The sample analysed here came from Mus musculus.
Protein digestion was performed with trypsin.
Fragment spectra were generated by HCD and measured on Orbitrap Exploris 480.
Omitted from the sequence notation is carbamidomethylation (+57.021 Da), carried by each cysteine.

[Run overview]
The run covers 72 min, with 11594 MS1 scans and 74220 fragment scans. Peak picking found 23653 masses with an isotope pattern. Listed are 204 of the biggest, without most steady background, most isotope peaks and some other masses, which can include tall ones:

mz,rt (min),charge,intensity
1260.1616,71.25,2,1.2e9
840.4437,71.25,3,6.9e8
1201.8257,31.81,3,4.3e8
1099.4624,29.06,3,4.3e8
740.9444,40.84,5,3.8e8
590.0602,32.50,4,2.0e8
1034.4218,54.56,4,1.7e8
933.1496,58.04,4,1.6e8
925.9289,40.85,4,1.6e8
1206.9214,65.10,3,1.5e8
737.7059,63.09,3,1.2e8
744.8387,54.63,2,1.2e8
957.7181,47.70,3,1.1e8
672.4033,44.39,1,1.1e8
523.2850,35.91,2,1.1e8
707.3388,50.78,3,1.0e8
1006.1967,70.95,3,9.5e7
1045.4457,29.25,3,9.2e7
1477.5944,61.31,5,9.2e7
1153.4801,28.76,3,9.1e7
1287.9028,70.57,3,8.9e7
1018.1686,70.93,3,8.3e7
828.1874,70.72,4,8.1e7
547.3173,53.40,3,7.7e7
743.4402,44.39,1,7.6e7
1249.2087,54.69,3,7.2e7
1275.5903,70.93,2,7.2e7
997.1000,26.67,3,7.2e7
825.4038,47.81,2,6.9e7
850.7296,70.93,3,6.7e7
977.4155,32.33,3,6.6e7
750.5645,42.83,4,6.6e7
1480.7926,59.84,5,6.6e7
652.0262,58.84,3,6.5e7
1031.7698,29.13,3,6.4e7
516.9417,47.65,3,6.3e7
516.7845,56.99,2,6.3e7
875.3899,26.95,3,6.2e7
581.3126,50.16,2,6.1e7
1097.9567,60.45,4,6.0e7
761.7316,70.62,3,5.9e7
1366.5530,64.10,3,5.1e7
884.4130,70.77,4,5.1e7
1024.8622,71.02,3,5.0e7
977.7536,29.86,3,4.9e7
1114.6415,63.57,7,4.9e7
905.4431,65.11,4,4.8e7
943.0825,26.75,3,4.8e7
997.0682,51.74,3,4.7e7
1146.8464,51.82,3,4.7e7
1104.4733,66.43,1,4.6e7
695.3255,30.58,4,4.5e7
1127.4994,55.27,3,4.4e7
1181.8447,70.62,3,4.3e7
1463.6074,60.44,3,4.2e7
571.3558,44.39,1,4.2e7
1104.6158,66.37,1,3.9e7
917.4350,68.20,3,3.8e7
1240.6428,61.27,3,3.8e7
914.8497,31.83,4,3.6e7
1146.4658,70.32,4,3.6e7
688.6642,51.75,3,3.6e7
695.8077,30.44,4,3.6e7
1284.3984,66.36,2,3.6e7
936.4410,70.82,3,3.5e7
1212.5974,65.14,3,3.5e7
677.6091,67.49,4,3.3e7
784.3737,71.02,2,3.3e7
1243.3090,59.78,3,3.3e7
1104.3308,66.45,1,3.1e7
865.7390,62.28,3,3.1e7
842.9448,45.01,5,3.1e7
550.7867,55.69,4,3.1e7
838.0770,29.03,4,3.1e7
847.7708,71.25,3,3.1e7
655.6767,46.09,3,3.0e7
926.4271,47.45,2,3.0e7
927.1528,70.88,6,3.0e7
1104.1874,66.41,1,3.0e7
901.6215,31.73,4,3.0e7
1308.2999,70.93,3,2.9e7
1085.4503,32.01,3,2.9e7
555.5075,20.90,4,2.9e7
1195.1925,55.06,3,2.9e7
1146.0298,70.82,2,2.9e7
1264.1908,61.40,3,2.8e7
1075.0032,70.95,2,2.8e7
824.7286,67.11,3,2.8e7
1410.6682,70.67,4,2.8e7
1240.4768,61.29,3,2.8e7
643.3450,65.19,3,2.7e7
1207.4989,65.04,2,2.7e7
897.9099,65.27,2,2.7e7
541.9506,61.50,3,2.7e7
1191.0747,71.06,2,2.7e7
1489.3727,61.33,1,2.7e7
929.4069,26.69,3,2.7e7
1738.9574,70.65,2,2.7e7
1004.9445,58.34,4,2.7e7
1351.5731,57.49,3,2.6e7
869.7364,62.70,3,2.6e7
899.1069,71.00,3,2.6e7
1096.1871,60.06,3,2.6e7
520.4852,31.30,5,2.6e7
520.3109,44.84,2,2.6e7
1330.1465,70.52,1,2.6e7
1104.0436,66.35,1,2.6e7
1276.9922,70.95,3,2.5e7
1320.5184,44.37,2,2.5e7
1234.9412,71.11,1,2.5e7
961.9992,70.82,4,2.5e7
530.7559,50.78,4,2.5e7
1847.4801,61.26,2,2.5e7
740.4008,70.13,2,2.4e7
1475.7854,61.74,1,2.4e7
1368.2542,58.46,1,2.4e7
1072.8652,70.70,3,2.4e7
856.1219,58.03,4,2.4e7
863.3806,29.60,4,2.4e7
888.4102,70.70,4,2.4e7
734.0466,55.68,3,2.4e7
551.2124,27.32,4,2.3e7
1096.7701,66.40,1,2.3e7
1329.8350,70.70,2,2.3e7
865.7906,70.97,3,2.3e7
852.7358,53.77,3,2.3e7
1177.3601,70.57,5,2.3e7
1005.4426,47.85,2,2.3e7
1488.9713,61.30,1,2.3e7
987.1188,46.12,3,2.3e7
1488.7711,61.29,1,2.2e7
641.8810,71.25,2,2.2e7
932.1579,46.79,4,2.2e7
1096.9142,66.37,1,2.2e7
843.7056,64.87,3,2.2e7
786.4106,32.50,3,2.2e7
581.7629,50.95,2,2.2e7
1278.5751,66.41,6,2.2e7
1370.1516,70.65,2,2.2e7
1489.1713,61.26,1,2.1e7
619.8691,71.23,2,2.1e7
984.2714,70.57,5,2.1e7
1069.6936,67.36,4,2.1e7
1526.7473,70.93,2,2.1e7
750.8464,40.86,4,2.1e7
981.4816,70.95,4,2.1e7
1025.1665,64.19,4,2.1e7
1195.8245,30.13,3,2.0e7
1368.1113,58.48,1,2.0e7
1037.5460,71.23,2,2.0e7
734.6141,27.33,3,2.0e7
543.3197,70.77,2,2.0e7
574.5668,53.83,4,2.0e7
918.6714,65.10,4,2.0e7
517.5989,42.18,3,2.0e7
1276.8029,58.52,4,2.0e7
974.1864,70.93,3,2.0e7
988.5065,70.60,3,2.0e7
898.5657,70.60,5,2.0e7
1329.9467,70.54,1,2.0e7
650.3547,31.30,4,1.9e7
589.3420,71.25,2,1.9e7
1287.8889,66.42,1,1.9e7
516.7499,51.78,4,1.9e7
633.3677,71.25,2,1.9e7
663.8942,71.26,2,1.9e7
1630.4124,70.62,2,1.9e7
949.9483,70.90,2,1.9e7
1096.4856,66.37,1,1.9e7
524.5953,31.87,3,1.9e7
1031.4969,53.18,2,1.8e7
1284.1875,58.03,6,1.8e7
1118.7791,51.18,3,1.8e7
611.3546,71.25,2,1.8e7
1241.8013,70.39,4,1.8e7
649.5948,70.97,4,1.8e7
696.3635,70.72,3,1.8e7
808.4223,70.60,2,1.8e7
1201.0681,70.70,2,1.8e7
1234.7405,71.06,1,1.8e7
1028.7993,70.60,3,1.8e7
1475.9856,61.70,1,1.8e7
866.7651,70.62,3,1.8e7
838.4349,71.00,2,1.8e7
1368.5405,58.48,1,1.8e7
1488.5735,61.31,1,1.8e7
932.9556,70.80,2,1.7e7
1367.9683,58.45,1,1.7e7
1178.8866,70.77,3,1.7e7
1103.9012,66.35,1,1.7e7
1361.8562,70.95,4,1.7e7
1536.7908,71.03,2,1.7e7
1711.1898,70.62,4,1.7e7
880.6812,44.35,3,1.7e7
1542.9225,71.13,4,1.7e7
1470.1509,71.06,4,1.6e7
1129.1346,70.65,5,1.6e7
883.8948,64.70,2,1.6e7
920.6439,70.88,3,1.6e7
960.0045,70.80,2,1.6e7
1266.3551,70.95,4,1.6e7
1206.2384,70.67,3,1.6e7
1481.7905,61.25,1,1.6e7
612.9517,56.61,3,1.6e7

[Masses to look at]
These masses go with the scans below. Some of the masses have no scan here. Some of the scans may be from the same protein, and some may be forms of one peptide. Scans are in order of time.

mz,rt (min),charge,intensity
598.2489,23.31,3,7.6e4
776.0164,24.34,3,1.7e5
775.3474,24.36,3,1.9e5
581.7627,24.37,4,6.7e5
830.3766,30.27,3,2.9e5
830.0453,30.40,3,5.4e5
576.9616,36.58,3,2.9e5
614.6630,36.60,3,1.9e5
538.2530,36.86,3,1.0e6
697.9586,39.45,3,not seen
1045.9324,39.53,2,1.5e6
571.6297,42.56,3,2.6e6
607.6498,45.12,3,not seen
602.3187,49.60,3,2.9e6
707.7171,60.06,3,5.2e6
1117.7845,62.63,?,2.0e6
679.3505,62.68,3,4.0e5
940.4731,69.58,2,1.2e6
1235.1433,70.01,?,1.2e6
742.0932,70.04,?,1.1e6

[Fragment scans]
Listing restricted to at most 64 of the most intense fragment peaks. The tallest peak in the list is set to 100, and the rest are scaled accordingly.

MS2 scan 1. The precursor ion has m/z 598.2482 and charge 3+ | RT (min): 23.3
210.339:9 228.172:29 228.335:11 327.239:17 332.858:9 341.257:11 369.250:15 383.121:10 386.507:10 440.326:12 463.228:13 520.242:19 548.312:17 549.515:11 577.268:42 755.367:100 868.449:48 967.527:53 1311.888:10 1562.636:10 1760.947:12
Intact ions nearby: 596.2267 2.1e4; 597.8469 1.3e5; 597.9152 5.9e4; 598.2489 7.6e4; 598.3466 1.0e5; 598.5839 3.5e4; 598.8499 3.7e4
Peak identities: none made
Match: not identified

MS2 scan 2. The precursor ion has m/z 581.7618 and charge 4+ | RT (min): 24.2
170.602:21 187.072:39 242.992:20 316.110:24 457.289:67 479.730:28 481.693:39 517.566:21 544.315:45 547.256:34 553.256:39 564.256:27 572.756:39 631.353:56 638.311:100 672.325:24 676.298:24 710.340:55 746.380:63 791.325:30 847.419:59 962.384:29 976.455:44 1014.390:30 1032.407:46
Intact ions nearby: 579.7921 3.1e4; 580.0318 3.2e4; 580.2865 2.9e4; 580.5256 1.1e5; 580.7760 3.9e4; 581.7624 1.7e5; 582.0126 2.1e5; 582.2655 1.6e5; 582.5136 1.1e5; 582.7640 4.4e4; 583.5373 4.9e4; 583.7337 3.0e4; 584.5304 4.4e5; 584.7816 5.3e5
Peak identities: y4 457.289 | y5 +S 544.315 | y6 +S 631.353 | y7 +D 746.380 | y8 +T 847.419 | y9 +E 976.455 | y10²⁺ +E 553.256 | y12²⁺ +IG 638.311 | y14²⁺ +GS 710.340 | b5 547.256 | b6 +E 676.298 | b7 +D 791.325 | b9 +NG 962.384 | b9²⁺ 481.693 | y9-H2O²⁺ 479.730 | b10-NH3 1032.407 | b11-H2O²⁺ 572.756 | internal GE 187.072
Match: KAM(ox)AEEDNGSIGEETDSSPGRK
How sure: firm, 99%
Also possible: none close

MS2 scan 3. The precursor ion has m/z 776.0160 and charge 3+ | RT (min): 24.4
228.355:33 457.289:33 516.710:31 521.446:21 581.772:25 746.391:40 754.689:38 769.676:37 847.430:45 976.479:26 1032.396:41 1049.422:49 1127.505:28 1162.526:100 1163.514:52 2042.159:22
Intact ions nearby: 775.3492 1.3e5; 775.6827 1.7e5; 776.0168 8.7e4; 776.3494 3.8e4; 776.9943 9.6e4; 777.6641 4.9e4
Peak identities: y4 457.289 | y7 +DSS 746.391 | y8 +T 847.430 | y9 +E 976.479 | y11²⁺ +GE 581.772 | b10 1049.422 | b11 +I 1162.526 | b10-NH3 1032.396 | b10-NH3²⁺ 516.710 | precursor-NH3³⁺ 769.676
Match: KAM(ox)AEEDNGSIGEETDSSPGRK at M+2
How sure: good, 85%
Also possible: none close

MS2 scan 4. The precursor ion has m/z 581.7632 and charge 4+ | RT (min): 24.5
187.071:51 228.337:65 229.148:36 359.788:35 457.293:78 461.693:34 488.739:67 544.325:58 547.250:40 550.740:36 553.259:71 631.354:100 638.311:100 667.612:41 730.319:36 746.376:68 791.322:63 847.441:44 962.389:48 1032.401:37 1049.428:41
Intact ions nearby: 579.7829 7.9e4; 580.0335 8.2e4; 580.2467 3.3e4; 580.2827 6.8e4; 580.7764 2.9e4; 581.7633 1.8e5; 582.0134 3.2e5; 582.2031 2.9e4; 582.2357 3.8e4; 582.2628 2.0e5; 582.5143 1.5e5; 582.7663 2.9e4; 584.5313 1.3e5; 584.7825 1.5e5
Same precursor as scan 2 and at about the same time. The peaks in common include scan 2's b7, b9, y4, y5, y6, y7, y10²⁺ and y12²⁺.
Peak identities: y4 457.293 | y4²⁺ 229.148 | y5 +S 544.325 | y6 +S 631.354 | y7 +D 746.376 | y8 +T 847.441 | y9²⁺ +E 488.739 | y10²⁺ +E 553.259 | y12²⁺ +IG 638.311 | b5 547.250 | b7 +ED 791.322 | b9 +NG 962.389 | b10 +S 1049.428 | b10-NH3 1032.401 | internal GE 187.071
Match: KAM(ox)AEEDNGSIGEETDSSPGRK
How sure: firm, 99%
Also possible: none close

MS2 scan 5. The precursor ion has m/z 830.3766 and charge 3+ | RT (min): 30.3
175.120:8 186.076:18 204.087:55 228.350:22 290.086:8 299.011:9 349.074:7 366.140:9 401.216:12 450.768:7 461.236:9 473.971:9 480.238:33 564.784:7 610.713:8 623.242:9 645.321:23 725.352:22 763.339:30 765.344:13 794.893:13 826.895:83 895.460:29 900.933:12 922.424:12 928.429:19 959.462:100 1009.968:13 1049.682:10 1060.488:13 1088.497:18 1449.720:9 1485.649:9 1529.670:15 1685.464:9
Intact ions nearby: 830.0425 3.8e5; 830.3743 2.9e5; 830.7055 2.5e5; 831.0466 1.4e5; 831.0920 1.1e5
Peak identities: y1 +R 175.120 | y3 +PE 401.216 | y6 +SM(ox)Q 763.339 | y8 +PV 959.462 | y8²⁺ 480.238 | y9 +E 1088.497 | y13 1485.649 | y17²⁺ 922.424 | b5 461.236 | b7 +PS 645.321 | b12 1060.488 | b16 1529.670 | b16²⁺ 765.344 | y8-CH4SO 895.460 | b8-NH3 725.352
Match: GKTSSPSPSSSGPDQEPVSM(ox)QPER at M+1
How sure: good, 90%
Also possible: none close

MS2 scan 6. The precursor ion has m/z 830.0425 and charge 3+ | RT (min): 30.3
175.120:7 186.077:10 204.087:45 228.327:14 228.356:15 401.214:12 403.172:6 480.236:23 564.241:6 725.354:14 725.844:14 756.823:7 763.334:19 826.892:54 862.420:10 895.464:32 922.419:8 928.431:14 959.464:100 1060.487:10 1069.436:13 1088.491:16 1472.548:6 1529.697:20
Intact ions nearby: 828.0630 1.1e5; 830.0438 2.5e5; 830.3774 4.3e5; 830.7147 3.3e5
Peak identities: y1 +R 175.120 | y3 +PE 401.214 | y6 +SM(ox)Q 763.334 | y7 +V 862.420 | y8 +P 959.464 | y8²⁺ 480.236 | y9 +E 1088.491 | y17²⁺ 922.419 | b12 1060.487 | b16 1529.697 | y8-CH4SO 895.464 | b8-NH3 725.354 | b16-NH3²⁺ 756.823
Match: GKTSSPSPSSSGPDQEPVSM(ox)QPER
How sure: good, 90%
Also possible: none close

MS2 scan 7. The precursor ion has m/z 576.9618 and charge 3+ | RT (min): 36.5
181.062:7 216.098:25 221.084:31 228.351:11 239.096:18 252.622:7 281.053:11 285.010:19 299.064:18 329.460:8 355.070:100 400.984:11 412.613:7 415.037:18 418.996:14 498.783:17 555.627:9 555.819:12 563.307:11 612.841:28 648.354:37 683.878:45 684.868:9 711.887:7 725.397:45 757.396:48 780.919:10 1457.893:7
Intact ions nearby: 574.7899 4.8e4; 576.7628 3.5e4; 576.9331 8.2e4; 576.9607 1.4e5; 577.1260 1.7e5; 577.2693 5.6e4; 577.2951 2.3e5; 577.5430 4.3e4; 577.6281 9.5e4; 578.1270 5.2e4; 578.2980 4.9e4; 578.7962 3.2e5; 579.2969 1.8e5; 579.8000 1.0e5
Peak identities: y8²⁺ 498.783 | y9²⁺ +E 563.307 | y10²⁺ +V 612.841 | y11²⁺ +A 648.354 | y12²⁺ +A 683.878 | y13²⁺ +M(ox) 757.396 | b2 +SQ 216.098 | y13-CH4SO²⁺ 725.397 | precursor-CH4SO³⁺ 555.627
Match: SQM(ox)AAVEPERTPLQR
How sure: good, 90%
Also possible: none close

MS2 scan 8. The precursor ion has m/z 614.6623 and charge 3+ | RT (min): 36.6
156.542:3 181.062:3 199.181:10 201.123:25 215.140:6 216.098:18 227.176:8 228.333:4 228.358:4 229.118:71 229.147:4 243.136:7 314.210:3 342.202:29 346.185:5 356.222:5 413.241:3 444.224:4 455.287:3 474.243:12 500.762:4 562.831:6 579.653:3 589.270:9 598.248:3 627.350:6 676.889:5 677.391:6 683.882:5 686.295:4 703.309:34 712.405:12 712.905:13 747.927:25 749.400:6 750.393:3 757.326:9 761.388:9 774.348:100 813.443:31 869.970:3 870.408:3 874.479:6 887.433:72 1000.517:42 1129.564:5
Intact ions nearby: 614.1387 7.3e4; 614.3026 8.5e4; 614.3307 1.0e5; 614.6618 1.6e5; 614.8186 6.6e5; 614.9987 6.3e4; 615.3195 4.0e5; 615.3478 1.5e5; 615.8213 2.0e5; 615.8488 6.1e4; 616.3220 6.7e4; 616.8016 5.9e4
Peak identities: y9²⁺ 562.831 | y10²⁺ +E 627.350 | y11²⁺ +V 676.889 | y12²⁺ +A 712.405 | y13²⁺ +A 747.927 | y14²⁺ +M 813.443 | b2 +SQ 216.098 | y11²⁺+i 677.391 | y12²⁺+i 712.905
Match: SQMAAVEPERTPLQRK at M+1
How sure: good, 90%
Also possible: none close

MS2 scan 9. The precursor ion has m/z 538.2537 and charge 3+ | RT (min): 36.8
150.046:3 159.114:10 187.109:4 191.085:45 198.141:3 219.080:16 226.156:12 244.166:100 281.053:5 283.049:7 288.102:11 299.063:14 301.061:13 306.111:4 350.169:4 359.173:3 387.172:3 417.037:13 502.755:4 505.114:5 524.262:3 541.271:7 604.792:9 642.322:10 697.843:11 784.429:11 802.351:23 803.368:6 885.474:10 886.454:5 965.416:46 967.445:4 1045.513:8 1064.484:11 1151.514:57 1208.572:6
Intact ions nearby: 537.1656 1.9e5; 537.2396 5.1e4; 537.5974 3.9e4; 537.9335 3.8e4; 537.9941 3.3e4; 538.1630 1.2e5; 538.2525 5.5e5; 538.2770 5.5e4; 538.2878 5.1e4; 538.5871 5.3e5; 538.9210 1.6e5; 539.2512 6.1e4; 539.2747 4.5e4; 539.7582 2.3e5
Peak identities: y2 +PK 244.166 | y7 784.429 | y8 +T 885.474 | y9 +C 1045.513 | y10 +Y 1208.572 | y10²⁺ 604.792 | y12²⁺ +SV 697.843 | b2 +SM 219.080 | b3 +S 306.111 | y2-H2O 226.156 | b3-H2O 288.102 | b4-H2O 387.172 | a2 191.085 | internal SV-CO 159.114 | internal SV 187.109 | internal SVY 350.169 | internal PTRAD 541.271
Match: SMSVYCTPTRADPK
How sure: firm, 99%
Also possible: none close

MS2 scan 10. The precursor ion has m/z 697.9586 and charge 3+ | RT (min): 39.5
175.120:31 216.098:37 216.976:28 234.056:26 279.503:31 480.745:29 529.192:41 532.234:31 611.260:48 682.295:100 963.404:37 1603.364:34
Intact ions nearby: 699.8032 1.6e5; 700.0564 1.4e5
Peak identities: y1 +R 175.120 | y4 +EFC 611.260 | y5 +A 682.295 | b2 +NT 216.098 | b11 963.404
Match: NTGASSGATSEESTEAEFCR at M+1
How sure: good, 90%
Also possible: none close

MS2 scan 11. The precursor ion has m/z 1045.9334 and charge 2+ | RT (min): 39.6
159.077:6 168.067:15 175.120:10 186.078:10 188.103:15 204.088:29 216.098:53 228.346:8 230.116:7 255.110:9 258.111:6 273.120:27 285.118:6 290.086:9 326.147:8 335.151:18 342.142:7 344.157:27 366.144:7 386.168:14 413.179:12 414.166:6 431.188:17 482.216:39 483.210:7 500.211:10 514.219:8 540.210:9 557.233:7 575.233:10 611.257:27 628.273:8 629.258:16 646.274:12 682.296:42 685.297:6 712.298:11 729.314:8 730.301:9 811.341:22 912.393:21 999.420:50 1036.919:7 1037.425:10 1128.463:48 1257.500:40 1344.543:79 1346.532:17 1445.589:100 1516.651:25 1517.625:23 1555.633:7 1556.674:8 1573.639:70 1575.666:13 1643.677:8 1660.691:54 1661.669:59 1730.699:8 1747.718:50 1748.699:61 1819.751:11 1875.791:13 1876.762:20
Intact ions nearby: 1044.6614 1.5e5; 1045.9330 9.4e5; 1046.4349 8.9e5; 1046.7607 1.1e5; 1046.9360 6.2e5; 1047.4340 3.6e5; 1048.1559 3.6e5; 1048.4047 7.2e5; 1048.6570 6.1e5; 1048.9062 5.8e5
Peak identities: y1 +R 175.120 | y2 +C 335.151 | y3 +F 482.216 | y4 +E 611.257 | y5 +A 682.296 | y6 +E 811.341 | y7 +T 912.393 | y8 +S 999.420 | y9 +E 1128.463 | y10 +E 1257.500 | y10²⁺ 629.258 | y11 +S 1344.543 | y12 +T 1445.589 | y13 +A 1516.651 | y14 +G 1573.639 | y15 +S 1660.691 | y16 +S 1747.718 | y18 +GA 1875.791 | b2 +NT 216.098 | b3 +G 273.120 | b4 +A 344.157 | b5 +S 431.188 | b7 +SG 575.233 | b8 +A 646.274 | y14-H2O 1555.633 | y15-NH3 1643.677 | y16-NH3 1730.699 | b3-H2O 255.110 | b4-H2O 326.147 | b5-H2O 413.179 | b5-NH3 414.166 | b6-H2O 500.211 | b7-H2O 557.233 | b8-H2O 628.273 | b9-H2O 729.314 | b9-NH3 730.301 | a2 188.103 | precursor-H2O²⁺ 1036.919 | precursor-NH3²⁺ 1037.425 | internal TG 159.077 | internal TGA 230.116
Match: NTGASSGATSEESTEAEFCR
How sure: firm, 99%
Also possible: none close

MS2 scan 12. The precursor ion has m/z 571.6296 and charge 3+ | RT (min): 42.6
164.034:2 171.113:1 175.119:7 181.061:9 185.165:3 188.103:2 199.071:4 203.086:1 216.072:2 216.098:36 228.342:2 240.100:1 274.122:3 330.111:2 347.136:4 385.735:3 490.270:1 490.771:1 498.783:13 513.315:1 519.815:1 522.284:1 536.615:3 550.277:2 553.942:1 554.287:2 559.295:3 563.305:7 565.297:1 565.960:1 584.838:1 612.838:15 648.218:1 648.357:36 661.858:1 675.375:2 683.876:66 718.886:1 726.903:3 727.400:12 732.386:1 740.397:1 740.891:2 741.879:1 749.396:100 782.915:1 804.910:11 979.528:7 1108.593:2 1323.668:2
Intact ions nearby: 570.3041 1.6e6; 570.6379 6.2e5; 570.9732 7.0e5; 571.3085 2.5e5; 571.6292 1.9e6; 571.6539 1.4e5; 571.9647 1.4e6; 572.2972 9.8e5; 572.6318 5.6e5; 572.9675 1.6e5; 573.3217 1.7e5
Against scan 7, the neutral mass is about 16.00 Da lighter. The peaks in common include that scan's b2, y8²⁺, y9²⁺, y10²⁺, y11²⁺ and y12²⁺. Shifted by that mass, divided by the ion's charge: scan 7's y13²⁺ to 749.396.
Peak identities: y1 +R 175.119 | y4 +PLQ 513.315 | y6²⁺ +RT 385.735 | y8²⁺ +PE 498.783 | y9²⁺ +E 563.305 | y10²⁺ +V 612.838 | y11²⁺ +A 648.357 | y12²⁺ +A 683.876 | y13²⁺ +M 749.396 | b2 +SQ 216.098 | b3 +M 347.136 | y8-NH3 979.528 | y8-NH3²⁺ 490.270 | y13-H2O²⁺ 740.397 | y14-NH3²⁺ 804.910 | b2-NH3 199.071 | b3-NH3 330.111 | a2 188.103 | precursor-NH3³⁺ 565.960 | internal AV 171.113 | internal MA 203.086 | internal MAA 274.122 | y8-NH3²⁺+i 490.771
Match: SQMAAVEPERTPLQR
How sure: firm, 99%
Also possible: none close

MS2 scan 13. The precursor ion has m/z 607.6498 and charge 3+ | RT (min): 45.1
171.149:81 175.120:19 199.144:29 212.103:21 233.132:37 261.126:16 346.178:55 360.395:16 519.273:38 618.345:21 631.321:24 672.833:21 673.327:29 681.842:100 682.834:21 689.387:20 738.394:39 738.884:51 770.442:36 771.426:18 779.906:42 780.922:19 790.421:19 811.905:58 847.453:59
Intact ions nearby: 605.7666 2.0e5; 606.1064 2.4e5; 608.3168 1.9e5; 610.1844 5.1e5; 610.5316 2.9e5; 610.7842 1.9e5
Peak identities: y1 +R 175.120 | y4 +AIC 519.273 | y5 +V 618.345 | y6 +A 689.387 | y7 +T 790.421 | y8 +G 847.453 | y12²⁺ 631.321 | y13²⁺ +T 681.842 | y14²⁺ +I 738.394 | y15²⁺ +M(ox) 811.905 | b2 +VV 199.144 | b3 +M(ox) 346.178 | y13-H2O²⁺ 672.833 | y13-NH3²⁺ 673.327 | y15-CH4SO²⁺ 779.906 | a2 171.149 | internal M(ox)I-CO 233.132 | internal M(ox)I 261.126
Match: VVM(ox)ITGDNKGTAVAICR
How sure: firm, 99%
Also possible: none close

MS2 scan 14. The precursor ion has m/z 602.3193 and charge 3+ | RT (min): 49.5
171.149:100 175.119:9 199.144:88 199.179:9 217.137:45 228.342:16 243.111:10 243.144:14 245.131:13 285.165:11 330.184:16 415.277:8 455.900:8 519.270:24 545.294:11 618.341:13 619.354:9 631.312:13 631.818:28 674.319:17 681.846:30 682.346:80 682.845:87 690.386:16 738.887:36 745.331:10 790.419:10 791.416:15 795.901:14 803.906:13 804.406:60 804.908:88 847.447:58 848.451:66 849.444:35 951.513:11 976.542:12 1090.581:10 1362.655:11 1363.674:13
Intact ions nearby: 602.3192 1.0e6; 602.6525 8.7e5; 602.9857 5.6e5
Against scan 13, the neutral mass is about 15.99 Da lighter. Shared peaks include scan 13's b2, y1, y4, y5, y7, y8, y12²⁺ and y13²⁺. Moved by the same mass, divided by the ion's charge: that scan's b3 to 330.184, y15²⁺ to 803.906.
Peak identities: y1 +R 175.119 | y4 +AIC 519.270 | y5 +V 618.341 | y7 +TA 790.419 | y8 +G 847.447 | y10²⁺ +NK 545.294 | y12²⁺ +GD 631.312 | y13 +T 1362.655 | y13²⁺ 681.846 | y15²⁺ +MI 803.906 | b2 +VV 199.144 | b3 +M 330.184 | a2 171.149
Match: VVMITGDNKGTAVAICR
How sure: firm, 99%
Also possible: none close

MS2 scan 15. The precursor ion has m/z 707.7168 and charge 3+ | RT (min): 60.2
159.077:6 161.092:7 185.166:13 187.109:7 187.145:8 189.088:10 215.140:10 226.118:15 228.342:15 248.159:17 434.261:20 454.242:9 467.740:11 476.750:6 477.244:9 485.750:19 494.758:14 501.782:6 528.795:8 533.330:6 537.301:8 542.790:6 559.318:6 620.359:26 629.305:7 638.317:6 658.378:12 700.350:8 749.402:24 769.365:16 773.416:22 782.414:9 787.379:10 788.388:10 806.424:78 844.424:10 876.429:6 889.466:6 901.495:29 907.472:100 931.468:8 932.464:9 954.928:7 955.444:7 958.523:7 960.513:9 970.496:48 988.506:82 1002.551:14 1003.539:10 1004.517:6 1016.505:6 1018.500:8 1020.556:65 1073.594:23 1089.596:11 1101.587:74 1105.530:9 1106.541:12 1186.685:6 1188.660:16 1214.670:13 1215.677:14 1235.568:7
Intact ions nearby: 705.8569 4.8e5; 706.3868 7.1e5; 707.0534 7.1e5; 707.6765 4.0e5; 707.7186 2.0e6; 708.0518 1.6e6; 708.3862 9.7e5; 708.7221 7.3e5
Peak identities: y2 +TK 248.159 | y4 +SV 434.261 | y5 +V 533.330 | y6 +S 620.359 | y7 +E 749.402 | y8 +G 806.424 | y9 +T 907.472 | y9²⁺ 454.242 | y10 +L 1020.556 | b2 +ST 189.088 | b5 +TLR 559.318 | b6 +V 658.378 | b7 +D 773.416 | b9 +QS 988.506 | b9²⁺ 494.758 | b10 +I 1101.587 | b11 +L 1214.670 | y9-H2O 889.466 | y10-H2O 1002.551 | y10-NH3 1003.539 | y10-H2O²⁺ 501.782 | y18-NH3²⁺ 958.523 | b9-H2O 970.496 | b9-H2O²⁺ 485.750 | b10-NH3²⁺ 542.790 | a2 161.092 | a9 960.513 | a10 1073.594 | a11 1186.685 | internal TG 159.077 | internal SV 187.109 | internal TL-CO 187.145 | internal TL 215.140 | b11+i 1215.677
Match: STTLRVDQSILTGESVSVTK
How sure: firm, 99%
Also possible: none close
Probably co-isolated: HTFSGVASVESSSGEAFHVGK, 3+, precursor 707.34. Ions: b6 629.305 | y8 844.424 | y9 931.468 | y10 1018.500 | y11 1105.530

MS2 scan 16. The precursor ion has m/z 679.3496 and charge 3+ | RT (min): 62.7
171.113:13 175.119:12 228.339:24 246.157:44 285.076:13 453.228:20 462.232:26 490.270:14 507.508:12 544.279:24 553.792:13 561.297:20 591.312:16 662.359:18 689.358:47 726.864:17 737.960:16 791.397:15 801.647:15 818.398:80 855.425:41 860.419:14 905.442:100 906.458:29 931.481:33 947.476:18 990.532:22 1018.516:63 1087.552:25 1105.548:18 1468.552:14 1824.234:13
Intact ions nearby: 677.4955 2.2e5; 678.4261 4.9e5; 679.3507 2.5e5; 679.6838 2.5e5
Peak identities: y1 +R 175.119 | y2 +A 246.157 | y4 +TD 462.232 | y5 +V 561.297 | y6 +Q 689.358 | y7 +E 818.398 | y8 +L 931.481 | b4 490.270 | b6 +TA 662.359 | b7 +E 791.397 | b9 +GG 905.442 | b9²⁺ 453.228 | b10 +L 1018.516 | b11 +S 1105.548 | y5-NH3 544.279 | b11-H2O 1087.552 | a10 990.532 | internal GL 171.113
Match: RFSVTAEGGLSLEQVTDAR
How sure: firm, 99%
Also possible: none close

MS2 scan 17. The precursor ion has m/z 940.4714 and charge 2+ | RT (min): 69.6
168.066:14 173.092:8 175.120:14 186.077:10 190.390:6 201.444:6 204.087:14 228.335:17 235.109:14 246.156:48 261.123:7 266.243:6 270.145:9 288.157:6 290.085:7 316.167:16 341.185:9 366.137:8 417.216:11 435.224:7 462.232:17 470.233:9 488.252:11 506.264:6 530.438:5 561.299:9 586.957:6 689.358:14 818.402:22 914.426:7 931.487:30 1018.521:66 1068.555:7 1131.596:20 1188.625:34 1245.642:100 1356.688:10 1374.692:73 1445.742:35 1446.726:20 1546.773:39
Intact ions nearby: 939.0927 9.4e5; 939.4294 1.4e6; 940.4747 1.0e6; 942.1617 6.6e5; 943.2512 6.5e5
Compared with scan 16, this peptide measures about 156.10 Da lighter. Recurring here: scan 16's y1, y2, y4, y5, y6, y7 and y8. Shifted by that mass: that scan's b6 to 506.264 (b5 here).
Peak identities: y1 +R 175.120 | y2 +A 246.156 | y4 +TD 462.232 | y5 +V 561.299 | y6 +Q 689.358 | y7 +E 818.402 | y8 +L 931.487 | y9 +S 1018.521 | y10 +L 1131.596 | y11 +G 1188.625 | y12 +G 1245.642 | y13 +E 1374.692 | y15 +TA 1546.773 | b2 +FS 235.109 | b4 +VT 435.224 | b5 +A 506.264 | y13-H2O 1356.688 | b3-H2O 316.167 | b4-H2O 417.216 | b5-H2O 488.252 | internal TA 173.092 | internal SVT-H2O 270.145 | internal SVT 288.157
Match: FSVTAEGGLSLEQVTDAR
How sure: firm, 99%
Also possible: none close

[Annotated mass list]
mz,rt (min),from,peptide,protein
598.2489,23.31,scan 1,unlabelled,-
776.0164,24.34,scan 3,KAM(ox)AEEDNGSIGEETDSSPGRK at M+2,Stim1
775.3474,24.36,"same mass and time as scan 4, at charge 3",KAM(ox)AEEDNGSIGEETDSSPGRK,Stim1
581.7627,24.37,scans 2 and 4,KAM(ox)AEEDNGSIGEETDSSPGRK,Stim1
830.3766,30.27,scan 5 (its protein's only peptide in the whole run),GKTSSPSPSSSGPDQEPVSM(ox)QPER at M+1,Sla2 (rests on one peptide)
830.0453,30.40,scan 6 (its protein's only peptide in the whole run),GKTSSPSPSSSGPDQEPVSM(ox)QPER,Sla2 (rests on one peptide)
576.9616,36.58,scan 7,SQM(ox)AAVEPERTPLQR,Atp2a3
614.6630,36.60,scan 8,SQMAAVEPERTPLQRK at M+1,Atp2a3
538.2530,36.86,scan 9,SMSVYCTPTRADPK,Atp2a3
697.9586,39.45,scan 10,NTGASSGATSEESTEAEFCR at M+1,Stim1
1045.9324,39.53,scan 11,NTGASSGATSEESTEAEFCR,Stim1
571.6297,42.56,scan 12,SQMAAVEPERTPLQR,Atp2a3
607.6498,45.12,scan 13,VVM(ox)ITGDNKGTAVAICR,Atp2a3
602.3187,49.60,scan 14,VVMITGDNKGTAVAICR,Atp2a3
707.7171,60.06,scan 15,STTLRVDQSILTGESVSVTK,Atp2a3
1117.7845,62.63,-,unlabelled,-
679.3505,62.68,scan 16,RFSVTAEGGLSLEQVTDAR,Atp2a3
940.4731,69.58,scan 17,FSVTAEGGLSLEQVTDAR,Atp2a3
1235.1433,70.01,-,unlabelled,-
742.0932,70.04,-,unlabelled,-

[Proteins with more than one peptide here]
- Scans 2, 3, 4, 10 and 11: 2 peptides of Stromal interaction molecule 1 (Stim1, P70302). These scans cover residues 31-50 and 651-672 of its 685 residues.
- Scans 7, 8, 9, 12, 13, 14, 15, 16 and 17: 7 peptides of Sarcoplasmic/endoplasmic reticulum calcium ATPase 3 (Atp2a3, Q64518). These scans cover residues 15-33, 170-189, 237-252, 493-506 and 621-637 of its 999 residues.